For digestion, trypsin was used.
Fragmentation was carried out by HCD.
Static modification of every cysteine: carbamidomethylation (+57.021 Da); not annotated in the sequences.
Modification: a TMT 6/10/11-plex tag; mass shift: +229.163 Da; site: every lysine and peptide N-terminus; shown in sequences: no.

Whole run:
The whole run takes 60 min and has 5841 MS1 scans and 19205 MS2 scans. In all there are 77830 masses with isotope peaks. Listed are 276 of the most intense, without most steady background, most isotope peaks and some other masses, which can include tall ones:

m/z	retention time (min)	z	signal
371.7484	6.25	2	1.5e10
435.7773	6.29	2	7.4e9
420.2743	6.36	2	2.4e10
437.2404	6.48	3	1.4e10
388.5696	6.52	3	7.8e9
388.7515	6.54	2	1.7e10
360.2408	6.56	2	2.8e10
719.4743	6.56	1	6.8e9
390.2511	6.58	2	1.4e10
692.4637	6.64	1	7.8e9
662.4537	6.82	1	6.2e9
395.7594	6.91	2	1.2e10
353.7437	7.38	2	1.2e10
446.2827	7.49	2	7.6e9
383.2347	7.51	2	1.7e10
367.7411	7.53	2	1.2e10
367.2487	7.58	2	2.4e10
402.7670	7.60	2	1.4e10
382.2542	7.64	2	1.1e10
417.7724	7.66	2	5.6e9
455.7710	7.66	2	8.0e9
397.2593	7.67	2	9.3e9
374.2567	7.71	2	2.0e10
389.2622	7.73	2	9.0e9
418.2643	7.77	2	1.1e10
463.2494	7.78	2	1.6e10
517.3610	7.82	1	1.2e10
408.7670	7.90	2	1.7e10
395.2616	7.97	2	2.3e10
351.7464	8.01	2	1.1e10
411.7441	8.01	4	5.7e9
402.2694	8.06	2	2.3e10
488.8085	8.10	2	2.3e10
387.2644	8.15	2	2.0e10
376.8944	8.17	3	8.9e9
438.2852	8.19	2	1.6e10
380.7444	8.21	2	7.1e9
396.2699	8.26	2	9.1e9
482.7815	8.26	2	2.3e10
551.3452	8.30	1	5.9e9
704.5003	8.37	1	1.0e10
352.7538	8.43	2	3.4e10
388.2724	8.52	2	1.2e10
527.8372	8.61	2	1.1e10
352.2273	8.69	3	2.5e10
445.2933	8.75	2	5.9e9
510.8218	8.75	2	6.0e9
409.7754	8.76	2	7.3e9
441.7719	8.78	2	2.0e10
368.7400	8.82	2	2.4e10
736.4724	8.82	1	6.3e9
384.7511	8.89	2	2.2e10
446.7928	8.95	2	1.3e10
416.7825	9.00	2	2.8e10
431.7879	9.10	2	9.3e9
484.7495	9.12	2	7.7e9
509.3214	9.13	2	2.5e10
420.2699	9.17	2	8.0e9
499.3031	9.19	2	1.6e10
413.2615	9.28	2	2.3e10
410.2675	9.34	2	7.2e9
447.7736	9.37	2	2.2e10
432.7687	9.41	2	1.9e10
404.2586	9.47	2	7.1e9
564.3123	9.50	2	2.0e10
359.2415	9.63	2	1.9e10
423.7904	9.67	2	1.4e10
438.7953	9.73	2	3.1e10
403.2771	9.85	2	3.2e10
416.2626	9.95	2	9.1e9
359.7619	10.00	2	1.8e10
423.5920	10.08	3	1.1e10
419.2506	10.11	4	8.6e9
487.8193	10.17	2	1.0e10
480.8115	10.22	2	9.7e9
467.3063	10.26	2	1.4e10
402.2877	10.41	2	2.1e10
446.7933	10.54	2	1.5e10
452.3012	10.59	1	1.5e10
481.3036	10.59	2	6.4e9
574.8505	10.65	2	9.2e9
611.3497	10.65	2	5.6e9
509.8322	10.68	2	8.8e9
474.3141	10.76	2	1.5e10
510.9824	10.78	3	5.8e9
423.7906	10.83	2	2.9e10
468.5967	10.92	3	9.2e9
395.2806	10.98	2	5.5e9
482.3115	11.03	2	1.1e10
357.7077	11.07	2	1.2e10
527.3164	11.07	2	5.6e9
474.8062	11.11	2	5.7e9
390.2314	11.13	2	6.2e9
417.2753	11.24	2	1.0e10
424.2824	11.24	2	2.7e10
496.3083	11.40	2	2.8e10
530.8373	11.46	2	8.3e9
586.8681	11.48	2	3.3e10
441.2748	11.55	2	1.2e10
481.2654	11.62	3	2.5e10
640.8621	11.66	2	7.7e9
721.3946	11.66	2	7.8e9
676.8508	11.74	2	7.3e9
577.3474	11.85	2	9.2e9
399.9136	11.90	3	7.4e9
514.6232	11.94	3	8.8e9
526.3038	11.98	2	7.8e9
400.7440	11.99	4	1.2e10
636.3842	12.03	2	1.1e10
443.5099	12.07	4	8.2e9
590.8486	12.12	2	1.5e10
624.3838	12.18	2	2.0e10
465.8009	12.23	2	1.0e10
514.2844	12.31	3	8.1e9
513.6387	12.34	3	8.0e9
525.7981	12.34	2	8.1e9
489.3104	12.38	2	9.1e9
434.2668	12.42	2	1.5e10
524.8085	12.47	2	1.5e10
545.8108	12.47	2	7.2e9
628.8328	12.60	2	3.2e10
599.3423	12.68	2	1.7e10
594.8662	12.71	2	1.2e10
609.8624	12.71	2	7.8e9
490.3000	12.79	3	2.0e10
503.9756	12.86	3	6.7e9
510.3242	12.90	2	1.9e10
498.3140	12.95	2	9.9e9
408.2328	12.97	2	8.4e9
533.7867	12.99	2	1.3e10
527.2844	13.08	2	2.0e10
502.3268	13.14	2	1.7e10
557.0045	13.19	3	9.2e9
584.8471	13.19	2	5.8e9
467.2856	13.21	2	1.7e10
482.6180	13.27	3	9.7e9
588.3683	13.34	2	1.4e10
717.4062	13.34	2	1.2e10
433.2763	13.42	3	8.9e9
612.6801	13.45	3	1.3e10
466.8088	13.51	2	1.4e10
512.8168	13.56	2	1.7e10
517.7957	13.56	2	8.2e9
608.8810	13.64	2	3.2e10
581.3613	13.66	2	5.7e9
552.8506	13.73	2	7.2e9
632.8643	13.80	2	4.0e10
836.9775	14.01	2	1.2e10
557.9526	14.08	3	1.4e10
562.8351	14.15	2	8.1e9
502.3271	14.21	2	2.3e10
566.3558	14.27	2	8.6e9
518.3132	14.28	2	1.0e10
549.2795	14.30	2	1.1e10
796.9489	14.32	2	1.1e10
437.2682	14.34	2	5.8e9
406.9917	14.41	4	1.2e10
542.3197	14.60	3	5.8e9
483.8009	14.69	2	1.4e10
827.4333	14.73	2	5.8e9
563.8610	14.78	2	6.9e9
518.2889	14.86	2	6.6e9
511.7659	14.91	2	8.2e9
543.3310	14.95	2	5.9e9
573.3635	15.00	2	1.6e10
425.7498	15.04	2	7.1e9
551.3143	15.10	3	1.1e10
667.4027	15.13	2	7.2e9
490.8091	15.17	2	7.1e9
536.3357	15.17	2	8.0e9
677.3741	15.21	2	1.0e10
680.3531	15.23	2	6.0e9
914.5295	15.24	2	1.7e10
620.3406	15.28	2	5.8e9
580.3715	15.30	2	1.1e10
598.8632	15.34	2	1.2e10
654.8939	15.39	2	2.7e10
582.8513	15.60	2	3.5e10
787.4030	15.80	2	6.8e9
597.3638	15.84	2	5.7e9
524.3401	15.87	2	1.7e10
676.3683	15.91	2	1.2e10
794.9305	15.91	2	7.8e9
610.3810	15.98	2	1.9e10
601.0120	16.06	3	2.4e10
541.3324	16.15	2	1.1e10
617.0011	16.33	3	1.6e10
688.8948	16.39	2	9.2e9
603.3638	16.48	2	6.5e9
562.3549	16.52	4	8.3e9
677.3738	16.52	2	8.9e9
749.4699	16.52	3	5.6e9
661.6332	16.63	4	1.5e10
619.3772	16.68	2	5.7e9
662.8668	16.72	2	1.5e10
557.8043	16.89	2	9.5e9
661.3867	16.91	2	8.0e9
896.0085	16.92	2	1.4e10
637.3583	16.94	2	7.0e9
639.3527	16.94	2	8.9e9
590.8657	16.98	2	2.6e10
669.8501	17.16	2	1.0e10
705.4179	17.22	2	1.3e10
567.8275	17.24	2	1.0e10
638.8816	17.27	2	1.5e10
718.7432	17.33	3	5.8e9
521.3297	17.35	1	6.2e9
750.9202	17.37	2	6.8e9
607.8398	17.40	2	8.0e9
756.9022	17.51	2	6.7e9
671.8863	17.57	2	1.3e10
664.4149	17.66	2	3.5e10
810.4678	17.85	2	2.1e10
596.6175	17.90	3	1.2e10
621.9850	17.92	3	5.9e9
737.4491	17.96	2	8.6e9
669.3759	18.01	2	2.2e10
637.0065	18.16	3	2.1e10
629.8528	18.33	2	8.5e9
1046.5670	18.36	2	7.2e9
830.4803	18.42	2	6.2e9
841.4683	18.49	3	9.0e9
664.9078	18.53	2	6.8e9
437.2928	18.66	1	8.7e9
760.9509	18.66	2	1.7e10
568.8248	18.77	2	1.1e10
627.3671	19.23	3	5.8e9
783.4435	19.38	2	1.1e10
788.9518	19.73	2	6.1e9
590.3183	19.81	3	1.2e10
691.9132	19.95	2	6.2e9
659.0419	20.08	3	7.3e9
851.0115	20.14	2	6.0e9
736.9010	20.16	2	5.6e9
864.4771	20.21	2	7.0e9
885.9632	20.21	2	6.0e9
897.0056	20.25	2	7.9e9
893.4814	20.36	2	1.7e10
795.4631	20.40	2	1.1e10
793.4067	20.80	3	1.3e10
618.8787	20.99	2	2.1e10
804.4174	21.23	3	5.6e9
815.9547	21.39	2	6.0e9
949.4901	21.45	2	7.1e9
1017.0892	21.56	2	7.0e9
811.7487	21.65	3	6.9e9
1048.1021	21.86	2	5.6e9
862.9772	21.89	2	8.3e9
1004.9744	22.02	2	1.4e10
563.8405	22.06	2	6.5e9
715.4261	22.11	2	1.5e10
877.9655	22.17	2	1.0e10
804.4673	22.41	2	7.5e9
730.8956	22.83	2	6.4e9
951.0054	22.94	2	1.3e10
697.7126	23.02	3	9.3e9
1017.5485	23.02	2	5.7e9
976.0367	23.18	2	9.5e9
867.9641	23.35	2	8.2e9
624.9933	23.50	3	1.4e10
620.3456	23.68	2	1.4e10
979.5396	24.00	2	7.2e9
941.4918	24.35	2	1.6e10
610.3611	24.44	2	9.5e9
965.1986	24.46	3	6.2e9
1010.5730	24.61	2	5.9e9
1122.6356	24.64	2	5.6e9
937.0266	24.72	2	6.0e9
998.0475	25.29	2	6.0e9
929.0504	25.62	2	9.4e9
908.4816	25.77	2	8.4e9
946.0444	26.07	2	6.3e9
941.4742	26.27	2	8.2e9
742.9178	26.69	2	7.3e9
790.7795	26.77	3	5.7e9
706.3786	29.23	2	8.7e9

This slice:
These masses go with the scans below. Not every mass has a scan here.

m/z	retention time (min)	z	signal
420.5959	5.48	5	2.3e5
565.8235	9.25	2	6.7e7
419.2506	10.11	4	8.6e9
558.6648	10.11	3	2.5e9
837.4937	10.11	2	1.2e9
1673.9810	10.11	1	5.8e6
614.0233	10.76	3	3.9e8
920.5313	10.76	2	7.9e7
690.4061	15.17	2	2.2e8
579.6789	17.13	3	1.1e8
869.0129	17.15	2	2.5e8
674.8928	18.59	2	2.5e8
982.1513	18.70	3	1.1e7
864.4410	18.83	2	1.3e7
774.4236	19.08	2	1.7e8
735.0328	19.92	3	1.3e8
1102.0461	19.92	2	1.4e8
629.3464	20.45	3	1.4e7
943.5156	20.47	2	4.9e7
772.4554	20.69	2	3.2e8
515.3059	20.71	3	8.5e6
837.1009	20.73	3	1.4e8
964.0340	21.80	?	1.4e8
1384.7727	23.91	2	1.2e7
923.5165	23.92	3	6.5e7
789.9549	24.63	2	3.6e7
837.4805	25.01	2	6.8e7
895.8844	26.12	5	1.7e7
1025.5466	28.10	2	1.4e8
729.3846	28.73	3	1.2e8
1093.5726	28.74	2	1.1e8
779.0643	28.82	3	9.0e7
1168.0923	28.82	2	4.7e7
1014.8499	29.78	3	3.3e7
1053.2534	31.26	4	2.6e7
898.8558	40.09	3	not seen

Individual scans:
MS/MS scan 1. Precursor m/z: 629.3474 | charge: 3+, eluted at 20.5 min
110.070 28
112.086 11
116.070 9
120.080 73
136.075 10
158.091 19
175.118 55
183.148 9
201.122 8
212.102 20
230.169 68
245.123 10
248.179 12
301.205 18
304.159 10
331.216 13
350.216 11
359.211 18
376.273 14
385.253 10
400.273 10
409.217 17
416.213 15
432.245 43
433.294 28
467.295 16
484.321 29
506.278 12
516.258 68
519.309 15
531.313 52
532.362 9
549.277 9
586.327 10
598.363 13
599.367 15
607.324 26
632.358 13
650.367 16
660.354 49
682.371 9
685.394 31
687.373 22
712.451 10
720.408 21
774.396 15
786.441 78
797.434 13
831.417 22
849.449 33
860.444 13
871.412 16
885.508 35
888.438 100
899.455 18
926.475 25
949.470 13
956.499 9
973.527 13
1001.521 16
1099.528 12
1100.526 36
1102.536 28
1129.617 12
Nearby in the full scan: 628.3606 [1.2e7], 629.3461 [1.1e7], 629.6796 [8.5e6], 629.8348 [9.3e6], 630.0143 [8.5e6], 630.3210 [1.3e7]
Peak identities:
112.086	R-NH3 immonium
230.169	tag ion
301.205	b1+
432.245	b2+
467.295	y4-NH3+
484.321	y4+
519.309	y10-H2O++
531.313	b3+
598.363	y5+
632.358	a4+
660.354	b4+
685.394	y6+
774.396	b5+
786.441	y7+
831.417	b6+
860.444	a7+
871.412	b7-NH3+
885.508	y8+
888.438	b7+
973.527	a8+
1001.521	b8+
Peptide: AMVENGGLVTSNPLRV (99%)
Likely co-fragmented peptide: EFTLEFSR [z=2] - y1+ 175.118, y3+ 409.217, b2+ 506.278, b3+ 607.324, b4+ 720.408, b5+ 849.449, y7+ 899.455

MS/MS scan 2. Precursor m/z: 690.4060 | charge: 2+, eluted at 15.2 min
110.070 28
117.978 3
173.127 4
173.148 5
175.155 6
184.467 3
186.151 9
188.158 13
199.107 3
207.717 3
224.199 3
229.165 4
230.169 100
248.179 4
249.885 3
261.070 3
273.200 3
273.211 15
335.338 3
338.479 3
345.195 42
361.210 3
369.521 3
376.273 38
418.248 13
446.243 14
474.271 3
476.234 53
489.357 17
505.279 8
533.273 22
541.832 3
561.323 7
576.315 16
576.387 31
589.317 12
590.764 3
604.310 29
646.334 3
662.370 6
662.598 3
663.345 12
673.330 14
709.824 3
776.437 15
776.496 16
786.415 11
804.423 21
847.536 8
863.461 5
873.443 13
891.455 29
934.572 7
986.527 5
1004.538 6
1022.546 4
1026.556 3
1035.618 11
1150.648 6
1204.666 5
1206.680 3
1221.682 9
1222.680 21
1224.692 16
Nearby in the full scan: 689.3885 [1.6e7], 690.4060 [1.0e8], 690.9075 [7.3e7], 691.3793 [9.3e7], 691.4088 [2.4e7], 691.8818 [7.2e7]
Peak identities:
230.169	tag ion
345.195	b1+
376.273	y1+
418.248	a2+
446.243	b2+
489.357	y2+
505.279	a3+
533.273	b3+
576.315	a4+
576.387	y3+
604.310	b4+
673.330	b5-H2O+
776.496	y5+
786.415	b6-H2O+
804.423	b6+
847.536	y6+
863.461	a7+
873.443	b7-H2O+
891.455	b7+
934.572	y7+
986.527	b8-H2O+
1004.538	b8+
1035.618	y8+
Peptide: DTSASLSLK (99%)

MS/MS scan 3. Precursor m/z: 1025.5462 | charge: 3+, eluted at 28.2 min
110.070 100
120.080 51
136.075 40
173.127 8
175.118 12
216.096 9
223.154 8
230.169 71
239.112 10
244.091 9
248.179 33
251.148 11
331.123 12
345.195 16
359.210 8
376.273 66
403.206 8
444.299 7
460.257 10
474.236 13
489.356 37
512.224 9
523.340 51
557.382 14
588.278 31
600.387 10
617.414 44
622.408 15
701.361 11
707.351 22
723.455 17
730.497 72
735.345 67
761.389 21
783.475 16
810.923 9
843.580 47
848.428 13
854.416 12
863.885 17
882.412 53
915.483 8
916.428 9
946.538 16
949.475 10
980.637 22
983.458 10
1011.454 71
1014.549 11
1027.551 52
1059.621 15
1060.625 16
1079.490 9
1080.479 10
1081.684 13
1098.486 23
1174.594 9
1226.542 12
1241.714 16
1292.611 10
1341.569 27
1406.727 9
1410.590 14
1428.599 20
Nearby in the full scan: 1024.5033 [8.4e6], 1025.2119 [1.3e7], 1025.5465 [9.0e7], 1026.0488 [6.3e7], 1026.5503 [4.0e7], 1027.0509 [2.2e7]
Peak identities: no assignments
Peptide: unassigned

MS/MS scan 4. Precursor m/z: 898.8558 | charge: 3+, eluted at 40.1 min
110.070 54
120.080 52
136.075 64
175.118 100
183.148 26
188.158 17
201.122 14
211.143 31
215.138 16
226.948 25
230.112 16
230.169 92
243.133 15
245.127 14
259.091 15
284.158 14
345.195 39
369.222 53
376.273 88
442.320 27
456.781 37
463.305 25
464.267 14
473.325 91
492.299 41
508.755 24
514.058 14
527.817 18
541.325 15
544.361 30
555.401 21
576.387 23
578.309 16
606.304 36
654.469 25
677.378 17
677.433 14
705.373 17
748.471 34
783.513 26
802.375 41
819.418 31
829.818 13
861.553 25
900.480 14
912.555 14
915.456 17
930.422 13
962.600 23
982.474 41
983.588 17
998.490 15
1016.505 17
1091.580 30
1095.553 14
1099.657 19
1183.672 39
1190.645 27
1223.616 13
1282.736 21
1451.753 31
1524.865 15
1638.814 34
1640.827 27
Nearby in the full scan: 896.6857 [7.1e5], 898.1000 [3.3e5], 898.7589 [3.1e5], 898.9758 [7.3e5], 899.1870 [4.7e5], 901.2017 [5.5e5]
Peak identities:
110.070	H immonium
230.169	tag ion
376.273	y1+
442.320	b2+
463.305	y2+
541.325	y8-H2O++
555.401	b3+
576.387	y3+
654.469	b4+
677.433	y4+
748.471	y5+
783.513	b5+
861.553	y6+
912.555	b6+
962.600	y7+
983.588	b7+
1099.657	y8+
1183.672	b9+
1282.736	b10+
1524.865	b12+
Peptide: IVIVEEAAEVLEAHTIATLSK (99%)

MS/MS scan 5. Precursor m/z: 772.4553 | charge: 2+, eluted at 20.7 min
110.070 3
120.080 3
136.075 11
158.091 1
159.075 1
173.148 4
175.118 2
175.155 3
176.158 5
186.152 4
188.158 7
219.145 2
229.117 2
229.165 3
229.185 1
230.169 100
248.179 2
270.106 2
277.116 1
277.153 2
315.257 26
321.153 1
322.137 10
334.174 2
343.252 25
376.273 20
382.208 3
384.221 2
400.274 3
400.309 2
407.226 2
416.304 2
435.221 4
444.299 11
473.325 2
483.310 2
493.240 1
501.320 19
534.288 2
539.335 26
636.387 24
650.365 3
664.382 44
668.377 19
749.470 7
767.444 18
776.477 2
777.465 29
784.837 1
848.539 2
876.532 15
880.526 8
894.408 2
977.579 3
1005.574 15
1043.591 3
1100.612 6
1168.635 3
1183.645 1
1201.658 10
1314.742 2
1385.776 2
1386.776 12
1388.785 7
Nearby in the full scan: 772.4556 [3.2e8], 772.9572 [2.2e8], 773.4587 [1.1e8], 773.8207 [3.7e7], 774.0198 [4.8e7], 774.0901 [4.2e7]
Peak identities:
136.075	Y immonium
159.075	internal TG
229.117	internal VE
230.169	tag ion
277.153	internal YI
315.257	a1+
322.137	internal TGY
334.174	internal GYI
343.252	b1+
376.273	y1+
416.304	a2+
435.221	internal TGYI
444.299	b2+
473.325	a3+
483.310	b3-H2O+
501.320	b3+
539.335	y2+
636.387	a4+
650.365	y3-H2O+
664.382	b4+
668.377	y3+
749.470	a5+
767.444	y4+
777.465	b5+
848.539	a6+
876.532	b6+
880.526	y5+
977.579	a7+
1005.574	b7+
1043.591	y6+
1100.612	y7+
1168.635	b8+
1183.645	y8-H2O+
1201.658	y8+
Peptide: ITGYIVEYK (99%)

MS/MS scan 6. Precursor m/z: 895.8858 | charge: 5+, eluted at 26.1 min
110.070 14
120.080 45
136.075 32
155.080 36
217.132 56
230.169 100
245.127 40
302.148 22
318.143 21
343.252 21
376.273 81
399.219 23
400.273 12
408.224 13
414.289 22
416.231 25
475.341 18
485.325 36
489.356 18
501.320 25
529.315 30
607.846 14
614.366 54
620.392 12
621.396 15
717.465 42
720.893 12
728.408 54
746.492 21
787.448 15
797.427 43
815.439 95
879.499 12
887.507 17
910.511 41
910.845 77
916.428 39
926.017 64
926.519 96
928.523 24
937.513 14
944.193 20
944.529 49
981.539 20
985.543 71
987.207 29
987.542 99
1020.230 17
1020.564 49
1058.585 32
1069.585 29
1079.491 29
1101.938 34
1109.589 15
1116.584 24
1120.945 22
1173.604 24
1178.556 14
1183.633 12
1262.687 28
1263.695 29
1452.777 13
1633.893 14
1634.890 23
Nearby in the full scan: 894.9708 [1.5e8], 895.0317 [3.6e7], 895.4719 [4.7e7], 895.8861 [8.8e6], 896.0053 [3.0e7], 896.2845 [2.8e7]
Peak identities:
120.080	F immonium
155.080	internal GP
217.132	internal PF-CO
230.169	tag ion
245.127	internal PF
302.148	internal GPF
343.252	b1+
376.273	y1+
414.289	b2+
475.341	y2+
485.325	b3+
607.846	y8++
614.366	b4+
717.465	y4+
720.893	y10++
728.408	b5+
787.448	a6+
797.427	b6-H2O+
815.439	b6+
910.511	y22+++
910.845	y22+++ 13C
926.017	y14++
926.519	y14++ 13C
928.523	b7+
944.193	y23+++
944.529	y23+++ 13C
985.543	b8+
987.207	y24+++
987.542	y24+++ 13C
1020.230	y25+++
1020.564	y25+++ 13C
1058.585	y7+
1116.584	b9+
1173.604	b10+
Peptide: IAAENSIGMGPFVETPNALVIRDPITVPERPEDLEVK (99%)

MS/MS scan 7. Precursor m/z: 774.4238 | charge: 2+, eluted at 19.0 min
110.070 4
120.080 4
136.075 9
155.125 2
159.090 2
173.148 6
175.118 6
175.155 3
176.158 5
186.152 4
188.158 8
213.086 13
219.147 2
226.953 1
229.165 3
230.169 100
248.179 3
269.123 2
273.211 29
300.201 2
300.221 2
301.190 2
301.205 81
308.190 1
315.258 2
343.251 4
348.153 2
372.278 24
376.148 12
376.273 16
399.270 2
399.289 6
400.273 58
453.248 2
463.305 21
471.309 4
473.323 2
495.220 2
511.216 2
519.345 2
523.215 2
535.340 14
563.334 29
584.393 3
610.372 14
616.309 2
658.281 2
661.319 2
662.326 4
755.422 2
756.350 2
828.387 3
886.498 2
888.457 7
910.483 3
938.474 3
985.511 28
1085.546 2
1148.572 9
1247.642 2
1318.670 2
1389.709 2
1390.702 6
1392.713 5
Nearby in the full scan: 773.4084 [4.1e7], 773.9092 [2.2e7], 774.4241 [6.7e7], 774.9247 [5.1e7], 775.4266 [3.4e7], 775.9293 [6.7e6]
Peak identities:
120.080	F immonium
136.075	Y immonium
213.086	internal PD
230.169	tag ion
273.211	a1+
301.205	b1+
372.278	a2+
376.148	internal YPD
376.273	y1+
400.273	b2+
463.305	y2+
523.215	internal PDYF
535.340	a3+
563.334	b3+
610.372	y3+
755.422	y4-H2O+
888.457	y5+
910.483	a6+
938.474	b6+
985.511	y6+
1085.546	b7+
1148.572	y7+
1247.642	y8+
Peptide: AVYPDYFSK (99%)

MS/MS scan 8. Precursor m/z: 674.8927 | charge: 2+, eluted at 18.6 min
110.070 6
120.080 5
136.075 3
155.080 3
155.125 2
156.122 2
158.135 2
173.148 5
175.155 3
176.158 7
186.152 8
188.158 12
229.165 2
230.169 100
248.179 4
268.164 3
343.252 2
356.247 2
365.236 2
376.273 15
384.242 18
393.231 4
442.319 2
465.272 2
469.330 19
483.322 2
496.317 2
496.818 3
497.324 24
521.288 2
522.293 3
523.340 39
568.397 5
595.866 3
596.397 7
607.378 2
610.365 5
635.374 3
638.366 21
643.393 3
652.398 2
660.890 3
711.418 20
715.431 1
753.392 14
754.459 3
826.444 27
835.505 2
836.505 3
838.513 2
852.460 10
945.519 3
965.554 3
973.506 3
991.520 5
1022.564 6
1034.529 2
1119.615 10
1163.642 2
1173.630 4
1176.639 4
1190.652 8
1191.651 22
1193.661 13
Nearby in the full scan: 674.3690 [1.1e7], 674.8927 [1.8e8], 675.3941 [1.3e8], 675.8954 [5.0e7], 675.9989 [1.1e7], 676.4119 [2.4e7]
Peak identities:
120.080	F immonium
230.169	tag ion
356.247	a2+
376.273	y1+
384.242	b2+
469.330	a3+
497.324	b3+
523.340	y2+
568.397	a4+
596.397	b4+
638.366	y3+
711.418	b5+
753.392	y4+
826.444	b6+
852.460	y5+
945.519	a7+
973.506	b7+
1022.564	y7+
Peptide: PGLVDDFK (99%)

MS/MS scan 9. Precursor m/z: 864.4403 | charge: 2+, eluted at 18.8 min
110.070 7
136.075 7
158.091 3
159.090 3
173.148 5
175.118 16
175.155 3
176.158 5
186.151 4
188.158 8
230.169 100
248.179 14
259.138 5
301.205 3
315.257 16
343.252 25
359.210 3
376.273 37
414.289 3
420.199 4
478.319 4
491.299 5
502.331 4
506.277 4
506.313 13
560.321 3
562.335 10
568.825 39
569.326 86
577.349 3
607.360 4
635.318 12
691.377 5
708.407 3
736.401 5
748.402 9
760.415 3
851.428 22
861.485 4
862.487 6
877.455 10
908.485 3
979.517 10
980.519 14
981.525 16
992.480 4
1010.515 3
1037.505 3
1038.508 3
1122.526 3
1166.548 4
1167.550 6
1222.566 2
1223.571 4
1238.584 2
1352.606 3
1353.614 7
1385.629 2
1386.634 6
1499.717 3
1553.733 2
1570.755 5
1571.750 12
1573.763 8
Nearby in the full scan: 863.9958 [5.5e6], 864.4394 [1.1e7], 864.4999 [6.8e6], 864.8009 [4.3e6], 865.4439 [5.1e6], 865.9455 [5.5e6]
Peak identities:
136.075	Y immonium
159.090	W immonium
230.169	tag ion
315.257	a1+
343.252	b1+
376.273	y1+
478.319	a2+
491.299	y2+
506.313	b2+
562.335	y3+
607.360	b3+
691.377	y4+
708.407	a4+
736.401	b4+
851.428	b5+
877.455	y5+
992.480	y6+
1037.505	b6+
1038.508	b6+ 13C
1166.548	b7+
1222.566	y8+
1352.606	b9+
1385.629	y9+
Peptide: LYTEDWEADK (99%)

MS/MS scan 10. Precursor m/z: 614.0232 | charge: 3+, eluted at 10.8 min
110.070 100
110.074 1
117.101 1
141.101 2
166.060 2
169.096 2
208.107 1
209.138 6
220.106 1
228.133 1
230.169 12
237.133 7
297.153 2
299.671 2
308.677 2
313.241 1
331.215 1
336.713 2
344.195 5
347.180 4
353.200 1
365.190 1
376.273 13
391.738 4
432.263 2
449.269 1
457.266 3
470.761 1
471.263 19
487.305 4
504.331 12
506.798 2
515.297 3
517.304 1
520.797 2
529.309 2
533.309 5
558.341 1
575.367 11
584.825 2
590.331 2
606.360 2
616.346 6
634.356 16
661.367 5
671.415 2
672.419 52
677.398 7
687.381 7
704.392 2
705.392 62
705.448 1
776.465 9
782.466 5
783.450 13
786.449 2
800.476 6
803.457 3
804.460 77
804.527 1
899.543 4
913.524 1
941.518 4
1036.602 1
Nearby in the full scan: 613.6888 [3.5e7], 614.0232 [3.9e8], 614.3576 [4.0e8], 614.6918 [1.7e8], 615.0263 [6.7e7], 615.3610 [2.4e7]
Peak identities:
110.070	H immonium
141.101	internal PA-CO
169.096	internal PA
209.138	internal VH-CO
228.133	internal VQ
230.169	tag ion
237.133	internal VH
297.153	internal QPA
331.215	b1+
336.713	y4++
365.190	internal HVQ
376.273	y1+
432.263	b2+
471.263	b7++
487.305	y2-NH3+
504.331	y2+
515.297	b3-H2O+
520.797	b8++
533.309	b3+
558.341	y3-NH3+
575.367	y3+
584.825	b9++
606.360	a4+
616.346	b4-H2O+
634.356	b4+
672.419	y4+
677.398	a5+
687.381	b5-H2O+
705.392	b5+
776.465	a6+
783.450	y5-NH3+
786.449	b6-H2O+
800.476	y5+
804.460	b6+
899.543	y6+
913.524	a7+
941.518	b7+
1036.602	y7+
Peptide: TTTTAVHVQPAQK (99%)

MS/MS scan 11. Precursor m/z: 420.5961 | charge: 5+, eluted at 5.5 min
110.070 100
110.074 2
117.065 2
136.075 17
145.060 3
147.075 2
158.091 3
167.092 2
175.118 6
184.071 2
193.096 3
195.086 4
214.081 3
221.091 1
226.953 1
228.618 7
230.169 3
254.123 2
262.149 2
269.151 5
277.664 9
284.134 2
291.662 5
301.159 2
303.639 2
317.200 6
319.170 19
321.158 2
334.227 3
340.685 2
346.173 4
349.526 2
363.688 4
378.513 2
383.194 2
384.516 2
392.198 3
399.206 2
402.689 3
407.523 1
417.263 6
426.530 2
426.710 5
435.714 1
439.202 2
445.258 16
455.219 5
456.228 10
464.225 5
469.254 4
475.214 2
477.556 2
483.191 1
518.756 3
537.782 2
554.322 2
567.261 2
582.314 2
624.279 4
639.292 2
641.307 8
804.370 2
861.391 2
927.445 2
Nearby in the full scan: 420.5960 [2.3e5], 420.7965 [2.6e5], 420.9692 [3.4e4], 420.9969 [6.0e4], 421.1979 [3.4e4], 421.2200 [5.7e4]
Peak identities:
110.070	H immonium
117.065	internal GS-CO
136.075	Y immonium
145.060	internal GS
158.091	y1-NH3+
167.092	internal HG-CO
175.118	y1+
193.096	internal GY-CO
195.086	internal HG
221.091	internal GY
228.618	y4++
230.169	tag ion
262.149	y2+
284.134	y5-NH3++
291.662	b3++
301.159	y3-H2O+
317.200	b1+
319.170	y3+
321.158	y6++
363.688	b5++
383.194	b6-H2O++
384.516	b10+++
392.198	b6++
402.689	y7++
417.263	a2+
426.710	b7-H2O++
435.714	b7++
439.202	y4-NH3+
445.258	b2+
455.219	b8-H2O++
456.228	y4+
464.225	b8++
554.322	a3+
567.261	y5-NH3+
582.314	b3+
624.279	y6-NH3+
639.292	b12-H2O++
641.307	y6+
804.370	y7+
861.391	y8+
927.445	b8+
Peptide: SQHGSGSGHSSGYGQHGSR (99%)

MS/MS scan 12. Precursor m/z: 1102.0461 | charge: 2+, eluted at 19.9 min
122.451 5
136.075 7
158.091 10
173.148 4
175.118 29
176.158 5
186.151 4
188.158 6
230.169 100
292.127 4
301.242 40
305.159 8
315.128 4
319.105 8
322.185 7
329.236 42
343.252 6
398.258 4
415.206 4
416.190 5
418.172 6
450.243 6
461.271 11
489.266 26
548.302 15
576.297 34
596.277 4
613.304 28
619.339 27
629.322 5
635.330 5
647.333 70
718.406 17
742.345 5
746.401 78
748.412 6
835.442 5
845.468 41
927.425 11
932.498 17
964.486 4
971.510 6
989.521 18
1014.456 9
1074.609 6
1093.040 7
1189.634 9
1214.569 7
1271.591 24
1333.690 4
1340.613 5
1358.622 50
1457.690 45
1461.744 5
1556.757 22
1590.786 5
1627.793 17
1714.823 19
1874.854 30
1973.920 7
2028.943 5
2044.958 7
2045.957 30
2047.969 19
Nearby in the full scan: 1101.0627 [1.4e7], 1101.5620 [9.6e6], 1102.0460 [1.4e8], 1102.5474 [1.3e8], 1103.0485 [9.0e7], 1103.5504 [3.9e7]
Peak identities:
136.075	Y immonium
158.091	y1-NH3+
175.118	y1+
230.169	tag ion
292.127	internal YQ
301.242	a1+
305.159	y2-NH3+
315.128	internal GQE
319.105	internal CSA
322.185	y2+
329.236	b1+
418.172	internal CSAV
450.243	y3+
461.271	a2+
489.266	b2+
548.302	a3+
576.297	b3+
596.277	y4-NH3+
613.304	y4+
619.339	a4+
629.322	b4-H2O+
647.333	b4+
718.406	a5+
742.345	y5+
746.401	b5+
845.468	b6+
927.425	y7+
932.498	b7+
971.510	b8-H2O+
989.521	b8+
1014.456	y8+
1093.040	precursor-H2O++
1189.634	b10+
1214.569	y10+
1271.591	y11+
1333.690	b12+
1340.613	y12-H2O+
1358.622	y12+
1457.690	y13+
1461.744	b13+
1556.757	y14+
1590.786	b14+
1627.793	y15+
1714.823	y16+
1874.854	y17+
Peptide: VCSAVVSGLSSGQEYQFR (99%)

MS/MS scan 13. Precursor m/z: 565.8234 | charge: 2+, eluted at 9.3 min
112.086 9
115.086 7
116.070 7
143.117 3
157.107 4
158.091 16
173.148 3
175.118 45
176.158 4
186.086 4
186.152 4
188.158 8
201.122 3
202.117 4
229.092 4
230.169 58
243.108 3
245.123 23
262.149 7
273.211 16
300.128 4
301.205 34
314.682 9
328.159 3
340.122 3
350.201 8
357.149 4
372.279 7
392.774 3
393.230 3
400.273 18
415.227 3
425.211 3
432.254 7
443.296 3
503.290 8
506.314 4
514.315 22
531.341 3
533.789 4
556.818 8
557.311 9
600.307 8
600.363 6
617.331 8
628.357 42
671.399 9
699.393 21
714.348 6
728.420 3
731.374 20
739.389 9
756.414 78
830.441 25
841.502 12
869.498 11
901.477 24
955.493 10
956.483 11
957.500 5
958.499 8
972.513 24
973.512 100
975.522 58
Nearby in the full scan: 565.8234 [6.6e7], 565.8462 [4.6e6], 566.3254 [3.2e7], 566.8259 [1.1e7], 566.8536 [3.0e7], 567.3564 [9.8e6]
Peak identities:
112.086	R-NH3 immonium
157.107	y1-H2O+
158.091	y1-NH3+
175.118	y1+
186.086	internal NA
201.122	internal IS
229.092	internal NN
230.169	tag ion
243.108	internal NAG
245.123	y2-NH3+
262.149	y2+
273.211	a1+
300.128	internal NNA
301.205	b1+
328.159	internal VNN
357.149	internal NNAG
372.279	a2+
400.273	b2+
415.227	y4-NH3+
432.254	y4+
503.290	y5+
514.315	b3+
556.818	precursor-H2O++
557.311	precursor-NH3++
600.307	y6-NH3+
600.363	a4+
617.331	y6+
628.357	b4+
671.399	a5+
699.393	b5+
714.348	y7-NH3+
728.420	a6+
731.374	y7+
739.389	b6-NH3+
756.414	b6+
830.441	y8+
841.502	a7+
869.498	b7+
Peptide: AVNNAGISR (99%)

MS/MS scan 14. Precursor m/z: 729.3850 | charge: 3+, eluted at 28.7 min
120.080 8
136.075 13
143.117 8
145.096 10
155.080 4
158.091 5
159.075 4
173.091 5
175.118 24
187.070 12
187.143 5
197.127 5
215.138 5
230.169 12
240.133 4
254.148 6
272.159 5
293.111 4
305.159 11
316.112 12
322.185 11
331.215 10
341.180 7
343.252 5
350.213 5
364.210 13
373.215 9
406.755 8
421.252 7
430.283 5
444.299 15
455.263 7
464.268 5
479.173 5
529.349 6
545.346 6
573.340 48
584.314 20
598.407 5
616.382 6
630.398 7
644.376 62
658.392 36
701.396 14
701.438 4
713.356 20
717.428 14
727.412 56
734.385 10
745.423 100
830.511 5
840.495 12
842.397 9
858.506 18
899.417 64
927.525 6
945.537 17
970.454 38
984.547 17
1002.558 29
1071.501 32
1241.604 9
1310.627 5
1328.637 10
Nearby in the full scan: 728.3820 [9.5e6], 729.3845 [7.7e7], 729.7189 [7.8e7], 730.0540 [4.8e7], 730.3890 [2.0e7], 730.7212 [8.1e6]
Peak identities:
120.080	F immonium
136.075	Y immonium
145.096	internal AT-CO
155.080	internal AT-H2O
158.091	y1-NH3+
159.075	internal GE-CO
173.091	internal AT
175.118	y1+
187.070	internal GE
187.143	internal TI-CO
197.127	internal TI-H2O
215.138	internal TI
230.169	tag ion
254.148	internal GLT-H2O
272.159	internal GLT
293.111	internal EY
305.159	y2-NH3+
316.112	internal GEE
322.185	y2+
331.215	b1+
421.252	y3+
444.299	b2+
479.173	internal GEEY
545.346	a3+
573.340	b3+
584.314	y4+
616.382	a4+
644.376	b4+
713.356	y5+
717.428	a5+
727.412	b5-H2O+
745.423	b5+
830.511	a6+
840.495	b6-H2O+
842.397	y6+
858.506	b6+
899.417	y7+
927.525	b7-H2O+
945.537	b7+
970.454	y8+
984.547	b8-H2O+
1002.558	b8+
1071.501	y9+
1241.604	y11+
1310.627	y12-H2O+
1328.637	y12+
Peptide: TLEATISGLTAGEEYVFR (99%)

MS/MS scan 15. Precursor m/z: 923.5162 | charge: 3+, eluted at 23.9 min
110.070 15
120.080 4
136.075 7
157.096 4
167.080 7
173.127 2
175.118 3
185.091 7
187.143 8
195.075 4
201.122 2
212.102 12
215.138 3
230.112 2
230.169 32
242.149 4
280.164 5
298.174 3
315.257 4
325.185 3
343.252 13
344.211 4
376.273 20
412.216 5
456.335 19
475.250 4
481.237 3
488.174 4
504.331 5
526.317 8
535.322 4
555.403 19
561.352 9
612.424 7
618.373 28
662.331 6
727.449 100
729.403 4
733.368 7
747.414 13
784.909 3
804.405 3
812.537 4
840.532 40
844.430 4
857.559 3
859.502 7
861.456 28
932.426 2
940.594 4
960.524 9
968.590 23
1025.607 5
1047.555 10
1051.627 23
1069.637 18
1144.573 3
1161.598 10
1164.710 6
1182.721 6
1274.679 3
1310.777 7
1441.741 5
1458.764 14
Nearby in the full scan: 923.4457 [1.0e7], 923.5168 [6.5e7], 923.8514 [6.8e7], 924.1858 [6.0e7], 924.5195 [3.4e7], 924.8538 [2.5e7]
Peak identities:
157.096	internal VG
167.080	internal PS-H2O
173.127	internal SL-CO
185.091	internal PS
187.143	internal TI-CO
201.122	internal SL
212.102	internal QT-H2O
215.138	internal TI
230.112	internal QT
230.169	tag ion
242.149	internal IQ
280.164	internal PSL-H2O
298.174	internal PSL
315.257	a1+
343.252	b1+
376.273	y1+
412.216	internal PSLN
456.335	b2+
504.331	y2+
555.403	b3+
561.352	y3+
612.424	b4+
618.373	y4+
727.449	b5+
729.403	y5-H2O+
747.414	y5+
784.909	y13-H2O++
812.537	a6+
840.532	b6+
844.430	y6-NH3+
861.456	y6+
940.594	a7+
960.524	y7+
968.590	b7+
1047.555	y8+
1051.627	b8-H2O+
1069.637	b8+
1144.573	y9-NH3+
1161.598	y9+
1164.710	b9-H2O+
1182.721	b9+
1274.679	y10+
1310.777	b10+
1441.741	y12-NH3+
1458.764	y12+
Peptide: LLVGDIQTIQPSLNSVNEGGQK (99%)

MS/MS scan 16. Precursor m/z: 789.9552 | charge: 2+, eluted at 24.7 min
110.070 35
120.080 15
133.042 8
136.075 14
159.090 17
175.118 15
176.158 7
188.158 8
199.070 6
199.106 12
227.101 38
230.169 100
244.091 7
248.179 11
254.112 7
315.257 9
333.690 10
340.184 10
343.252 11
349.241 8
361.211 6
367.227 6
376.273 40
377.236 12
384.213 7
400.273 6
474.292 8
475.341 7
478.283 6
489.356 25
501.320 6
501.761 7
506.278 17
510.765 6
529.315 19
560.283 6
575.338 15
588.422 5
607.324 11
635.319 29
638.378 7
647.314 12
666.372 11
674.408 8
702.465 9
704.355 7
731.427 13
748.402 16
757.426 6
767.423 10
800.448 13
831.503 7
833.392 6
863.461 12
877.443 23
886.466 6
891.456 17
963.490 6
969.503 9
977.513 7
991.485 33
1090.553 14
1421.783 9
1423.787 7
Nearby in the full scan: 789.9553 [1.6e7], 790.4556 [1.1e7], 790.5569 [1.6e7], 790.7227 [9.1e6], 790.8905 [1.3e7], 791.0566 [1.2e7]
Peak identities:
120.080	F immonium
230.169	tag ion
349.241	a1+
376.273	y1+
377.236	b1+
478.283	a2+
489.356	y2+
506.278	b2+
588.422	y3+
607.324	a3+
635.319	b3+
702.465	y4+
748.402	b4+
831.503	y5+
877.443	b5+
963.490	a6+
991.485	b6+
1090.553	b7+
Peptide: FEELENVLK (99%)

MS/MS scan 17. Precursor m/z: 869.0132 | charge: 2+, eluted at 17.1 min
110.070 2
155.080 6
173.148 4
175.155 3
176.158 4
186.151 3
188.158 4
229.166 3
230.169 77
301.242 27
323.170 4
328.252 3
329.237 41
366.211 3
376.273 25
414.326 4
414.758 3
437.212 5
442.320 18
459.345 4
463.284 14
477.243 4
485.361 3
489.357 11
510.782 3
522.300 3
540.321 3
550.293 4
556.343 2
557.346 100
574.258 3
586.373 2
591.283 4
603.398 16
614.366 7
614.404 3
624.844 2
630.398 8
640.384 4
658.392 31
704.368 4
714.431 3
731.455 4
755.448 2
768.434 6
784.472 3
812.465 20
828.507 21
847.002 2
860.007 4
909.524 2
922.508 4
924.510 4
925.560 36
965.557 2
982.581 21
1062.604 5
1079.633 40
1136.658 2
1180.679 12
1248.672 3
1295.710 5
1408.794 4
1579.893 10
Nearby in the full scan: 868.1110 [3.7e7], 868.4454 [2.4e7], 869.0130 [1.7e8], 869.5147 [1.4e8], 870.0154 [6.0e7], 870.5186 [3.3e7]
Peak identities:
155.080	internal PG
230.169	tag ion
301.242	a1+
323.170	internal PPQ
329.237	b1+
376.273	y1+
414.326	a2+
437.212	internal PPQN
442.320	b2+
463.284	y6++
477.243	internal PGPPQ
489.357	y2+
540.321	y8++
550.293	internal PPQNL
557.346	b3+
586.373	y3-NH3+
591.283	internal PGPPQN
603.398	y3+
630.398	a4+
640.384	b4-H2O+
658.392	b4+
714.431	y4-NH3+
731.455	y4+
755.448	b5+
784.472	a6+
812.465	b6+
828.507	y5+
860.007	precursor-H2O++
909.524	b7+
925.560	y6+
965.557	y7-NH3+
982.581	y7+
1062.604	y8-NH3+
1079.633	y8+
1180.679	y9+
1248.672	b10+
1295.710	y10+
1408.794	y11+
Peptide: VLDTPGPPQNLK (99%)

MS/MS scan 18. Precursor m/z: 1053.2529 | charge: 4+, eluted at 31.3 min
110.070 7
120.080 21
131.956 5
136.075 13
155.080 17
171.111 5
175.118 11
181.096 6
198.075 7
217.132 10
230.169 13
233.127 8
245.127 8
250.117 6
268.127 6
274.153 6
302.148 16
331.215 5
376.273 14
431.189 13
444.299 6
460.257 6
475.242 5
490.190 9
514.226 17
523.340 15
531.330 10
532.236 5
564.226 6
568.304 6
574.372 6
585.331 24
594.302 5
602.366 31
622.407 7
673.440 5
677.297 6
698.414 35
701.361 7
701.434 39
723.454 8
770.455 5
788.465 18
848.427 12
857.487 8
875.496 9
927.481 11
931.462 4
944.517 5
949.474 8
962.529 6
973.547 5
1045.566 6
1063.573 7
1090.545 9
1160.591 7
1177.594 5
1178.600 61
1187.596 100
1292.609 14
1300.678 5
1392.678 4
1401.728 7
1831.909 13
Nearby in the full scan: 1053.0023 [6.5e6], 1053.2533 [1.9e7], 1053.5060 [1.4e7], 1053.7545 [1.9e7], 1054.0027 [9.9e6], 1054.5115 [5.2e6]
Peak identities: no assignments
Peptide: no confident match

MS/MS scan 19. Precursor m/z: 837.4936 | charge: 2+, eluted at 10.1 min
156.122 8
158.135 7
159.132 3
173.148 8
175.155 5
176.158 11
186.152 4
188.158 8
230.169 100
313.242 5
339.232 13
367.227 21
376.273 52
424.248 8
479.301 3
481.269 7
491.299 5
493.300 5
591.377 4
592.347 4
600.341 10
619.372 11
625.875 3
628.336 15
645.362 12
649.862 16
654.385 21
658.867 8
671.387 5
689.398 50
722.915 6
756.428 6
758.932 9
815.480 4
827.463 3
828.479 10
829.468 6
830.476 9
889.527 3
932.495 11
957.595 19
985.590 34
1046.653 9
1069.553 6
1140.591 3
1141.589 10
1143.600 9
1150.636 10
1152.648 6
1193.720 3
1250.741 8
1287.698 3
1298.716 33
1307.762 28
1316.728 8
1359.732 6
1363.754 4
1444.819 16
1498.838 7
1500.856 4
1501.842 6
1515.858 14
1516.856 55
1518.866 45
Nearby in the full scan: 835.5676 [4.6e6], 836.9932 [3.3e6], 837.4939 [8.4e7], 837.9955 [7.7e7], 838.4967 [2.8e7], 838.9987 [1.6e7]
Peak identities:
230.169	tag ion
339.232	a1+
367.227	b1+
376.273	y1+
424.248	b2+
481.269	b3+
491.299	y2+
493.300	b5++
592.347	y3+
600.341	a4+
619.372	internal GGFK
625.875	y7++
628.336	b4+
649.862	b8++
654.385	y8++
671.387	y4-H2O+
689.398	y4+
957.595	a5+
985.590	b5+
1046.653	y5+
1193.720	y6+
1250.741	y7+
1298.716	b8+
1307.762	y8+
Peptide: HGGFKPTDK (99%)

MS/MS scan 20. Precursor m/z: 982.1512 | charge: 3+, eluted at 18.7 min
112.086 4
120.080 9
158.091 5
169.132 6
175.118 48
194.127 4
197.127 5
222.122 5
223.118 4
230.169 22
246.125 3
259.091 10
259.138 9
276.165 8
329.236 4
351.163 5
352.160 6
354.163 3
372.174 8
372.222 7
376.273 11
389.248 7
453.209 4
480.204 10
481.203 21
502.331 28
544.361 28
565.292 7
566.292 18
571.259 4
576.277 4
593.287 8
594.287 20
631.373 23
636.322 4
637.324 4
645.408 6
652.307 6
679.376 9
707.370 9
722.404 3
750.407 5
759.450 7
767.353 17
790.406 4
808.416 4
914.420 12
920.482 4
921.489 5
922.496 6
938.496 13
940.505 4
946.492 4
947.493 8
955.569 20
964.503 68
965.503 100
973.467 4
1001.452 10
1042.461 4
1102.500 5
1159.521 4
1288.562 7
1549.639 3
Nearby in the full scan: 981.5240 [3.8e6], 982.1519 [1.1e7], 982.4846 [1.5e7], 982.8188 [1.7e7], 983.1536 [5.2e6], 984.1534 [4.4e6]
Peak identities:
120.080	F immonium
230.169	tag ion
329.236	b1+
376.273	y1+
544.361	y3+
645.408	y4+
759.450	y5+
767.353	b4+
914.420	b5+
955.569	y7+
1001.452	b6+
1102.500	b7+
1159.521	b8+
1288.562	b9+
1549.639	b11+
Peptide: VYCDFSTGETCIQAQPVNTPAK (99%)

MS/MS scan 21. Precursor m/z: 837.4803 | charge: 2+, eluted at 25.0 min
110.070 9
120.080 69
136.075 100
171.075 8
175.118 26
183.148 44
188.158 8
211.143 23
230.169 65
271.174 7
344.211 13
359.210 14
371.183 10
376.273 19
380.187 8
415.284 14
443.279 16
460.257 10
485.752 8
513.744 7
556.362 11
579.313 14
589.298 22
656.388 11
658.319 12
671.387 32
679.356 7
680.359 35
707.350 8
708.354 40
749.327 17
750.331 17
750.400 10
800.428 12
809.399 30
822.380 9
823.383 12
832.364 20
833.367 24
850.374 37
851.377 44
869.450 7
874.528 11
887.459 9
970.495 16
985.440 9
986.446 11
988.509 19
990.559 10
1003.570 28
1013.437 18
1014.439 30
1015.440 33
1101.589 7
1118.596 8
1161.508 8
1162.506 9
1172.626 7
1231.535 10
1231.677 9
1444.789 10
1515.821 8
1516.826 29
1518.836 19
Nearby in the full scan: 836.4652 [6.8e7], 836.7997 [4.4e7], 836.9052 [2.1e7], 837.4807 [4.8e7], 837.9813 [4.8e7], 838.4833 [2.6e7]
Peak identities:
175.118	y1+
230.169	tag ion
271.174	y2-NH3+
344.211	b2+
415.284	a3+
443.279	b3+
556.362	b4+
671.387	b5+
800.428	b6+
869.450	b7-H2O+
874.528	y8+
887.459	b7+
970.495	b8-H2O+
988.509	b8+
1003.570	y9+
1101.589	b9+
1118.596	y10+
1172.626	b10+
1231.677	y11+
Peptide: GGVLDESTIATILR (99%)

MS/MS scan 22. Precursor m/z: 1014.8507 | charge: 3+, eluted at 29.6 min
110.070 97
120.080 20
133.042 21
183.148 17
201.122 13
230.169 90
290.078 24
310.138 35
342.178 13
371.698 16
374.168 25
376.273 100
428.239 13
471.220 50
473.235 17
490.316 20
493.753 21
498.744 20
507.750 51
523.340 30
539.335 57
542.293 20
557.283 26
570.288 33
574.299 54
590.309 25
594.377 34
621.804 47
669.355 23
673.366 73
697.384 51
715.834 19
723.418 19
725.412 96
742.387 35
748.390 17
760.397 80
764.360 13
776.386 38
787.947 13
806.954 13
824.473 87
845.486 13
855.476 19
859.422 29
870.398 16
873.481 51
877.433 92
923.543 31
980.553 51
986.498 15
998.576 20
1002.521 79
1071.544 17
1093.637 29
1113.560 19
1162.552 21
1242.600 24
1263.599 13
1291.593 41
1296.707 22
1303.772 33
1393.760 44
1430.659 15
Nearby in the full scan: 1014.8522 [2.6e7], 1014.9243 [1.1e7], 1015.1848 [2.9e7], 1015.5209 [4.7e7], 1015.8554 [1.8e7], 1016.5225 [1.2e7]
Peak identities:
120.080	F immonium
133.042	C(cam) immonium
201.122	internal SL
230.169	tag ion
290.078	internal EC
342.178	internal PPF
374.168	internal PFE
376.273	y1+
471.220	internal PPFE
473.235	internal PFEV
539.335	y2+
570.288	internal PPFEV
574.299	b3+
669.355	internal PPFEVV
673.366	b4+
697.384	y9++
725.412	y3+
742.387	b5-H2O+
760.397	b5+
824.473	y4+
845.486	a6+
855.476	b6-H2O+
873.481	b6+
923.543	y5+
1002.521	b7+
1162.552	b8+
1263.599	a9+
1291.593	b9+
1296.707	y8+
1393.760	y9+
Peptide: NTEVSLECELSGTPPFEVVWYK (99%)

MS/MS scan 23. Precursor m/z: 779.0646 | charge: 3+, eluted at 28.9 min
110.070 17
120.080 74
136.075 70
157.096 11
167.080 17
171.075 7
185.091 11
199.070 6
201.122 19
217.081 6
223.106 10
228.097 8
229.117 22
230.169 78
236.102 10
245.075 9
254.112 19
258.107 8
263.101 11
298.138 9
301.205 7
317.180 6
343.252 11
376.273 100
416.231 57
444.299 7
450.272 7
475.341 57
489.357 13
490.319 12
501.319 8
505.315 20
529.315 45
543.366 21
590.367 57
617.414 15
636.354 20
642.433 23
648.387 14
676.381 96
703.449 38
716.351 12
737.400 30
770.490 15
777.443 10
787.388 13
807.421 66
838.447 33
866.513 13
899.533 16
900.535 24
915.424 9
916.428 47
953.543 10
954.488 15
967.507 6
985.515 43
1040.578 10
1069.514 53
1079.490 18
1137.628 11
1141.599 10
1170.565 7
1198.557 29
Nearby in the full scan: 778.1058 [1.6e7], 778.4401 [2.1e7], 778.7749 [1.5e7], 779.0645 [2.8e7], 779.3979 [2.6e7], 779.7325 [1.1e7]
Peak identities:
120.080	F immonium
136.075	Y immonium
157.096	internal PS-CO
167.080	internal PS-H2O
185.091	internal PS
201.122	internal DI-CO
217.081	internal DE-CO
229.117	internal DI
230.169	tag ion
245.075	internal DE
263.101	internal FD
301.205	b1+
376.273	y1+
416.231	b2+
475.341	y2+
501.319	a3+
529.315	b3+
590.367	y3+
648.387	a4+
676.381	b4+
703.449	y4+
807.421	b5+
866.513	y5+
953.543	y6+
954.488	b6+
1040.578	y7+
1069.514	b7+
1137.628	y8+
1170.565	a8+
1198.557	b8+
Peptide: ADIFMFDEPSSYLDVK (99%)
Likely co-fragmented peptide: ITVVQEVDTVEICGALK [z=3] - b2+ 444.299, y2+ 489.357, b3+ 543.366, y4+ 617.414, b4+ 642.433, b5+ 770.490, y5+ 777.443, b6+ 899.533

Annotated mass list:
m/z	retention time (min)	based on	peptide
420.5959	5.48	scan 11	SQHGSGSGHSSGYGQHGSR
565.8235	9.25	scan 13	AVNNAGISR
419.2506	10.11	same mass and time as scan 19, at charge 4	HGGFKPTDK
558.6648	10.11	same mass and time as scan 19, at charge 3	HGGFKPTDK
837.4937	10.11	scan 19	HGGFKPTDK
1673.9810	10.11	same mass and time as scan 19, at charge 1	HGGFKPTDK
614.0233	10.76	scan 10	TTTTAVHVQPAQK
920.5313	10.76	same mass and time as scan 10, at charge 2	TTTTAVHVQPAQK
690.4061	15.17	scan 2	DTSASLSLK
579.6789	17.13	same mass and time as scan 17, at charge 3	VLDTPGPPQNLK
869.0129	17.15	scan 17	VLDTPGPPQNLK
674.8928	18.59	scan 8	PGLVDDFK
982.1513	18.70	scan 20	VYCDFSTGETCIQAQPVNTPAK
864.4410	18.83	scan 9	LYTEDWEADK
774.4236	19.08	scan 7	AVYPDYFSK
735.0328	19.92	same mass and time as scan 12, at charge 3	VCSAVVSGLSSGQEYQFR
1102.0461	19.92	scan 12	VCSAVVSGLSSGQEYQFR
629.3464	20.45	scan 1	AMVENGGLVTSNPLRV
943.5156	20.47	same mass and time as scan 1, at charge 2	AMVENGGLVTSNPLRV
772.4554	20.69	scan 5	ITGYIVEYK
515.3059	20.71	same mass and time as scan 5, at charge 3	ITGYIVEYK
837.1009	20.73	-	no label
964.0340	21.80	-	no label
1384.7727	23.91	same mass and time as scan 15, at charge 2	LLVGDIQTIQPSLNSVNEGGQK
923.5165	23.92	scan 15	LLVGDIQTIQPSLNSVNEGGQK
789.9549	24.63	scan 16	FEELENVLK
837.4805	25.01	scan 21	GGVLDESTIATILR
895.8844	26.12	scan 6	IAAENSIGMGPFVETPNALVIRDPITVPERPEDLEVK
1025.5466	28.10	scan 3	no label
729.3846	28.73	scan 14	TLEATISGLTAGEEYVFR
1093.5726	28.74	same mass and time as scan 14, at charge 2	TLEATISGLTAGEEYVFR
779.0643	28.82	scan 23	ADIFMFDEPSSYLDVK
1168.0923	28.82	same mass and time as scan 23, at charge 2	ADIFMFDEPSSYLDVK
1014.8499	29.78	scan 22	NTEVSLECELSGTPPFEVVWYK
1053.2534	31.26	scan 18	no label
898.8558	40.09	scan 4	IVIVEEAAEVLEAHTIATLSK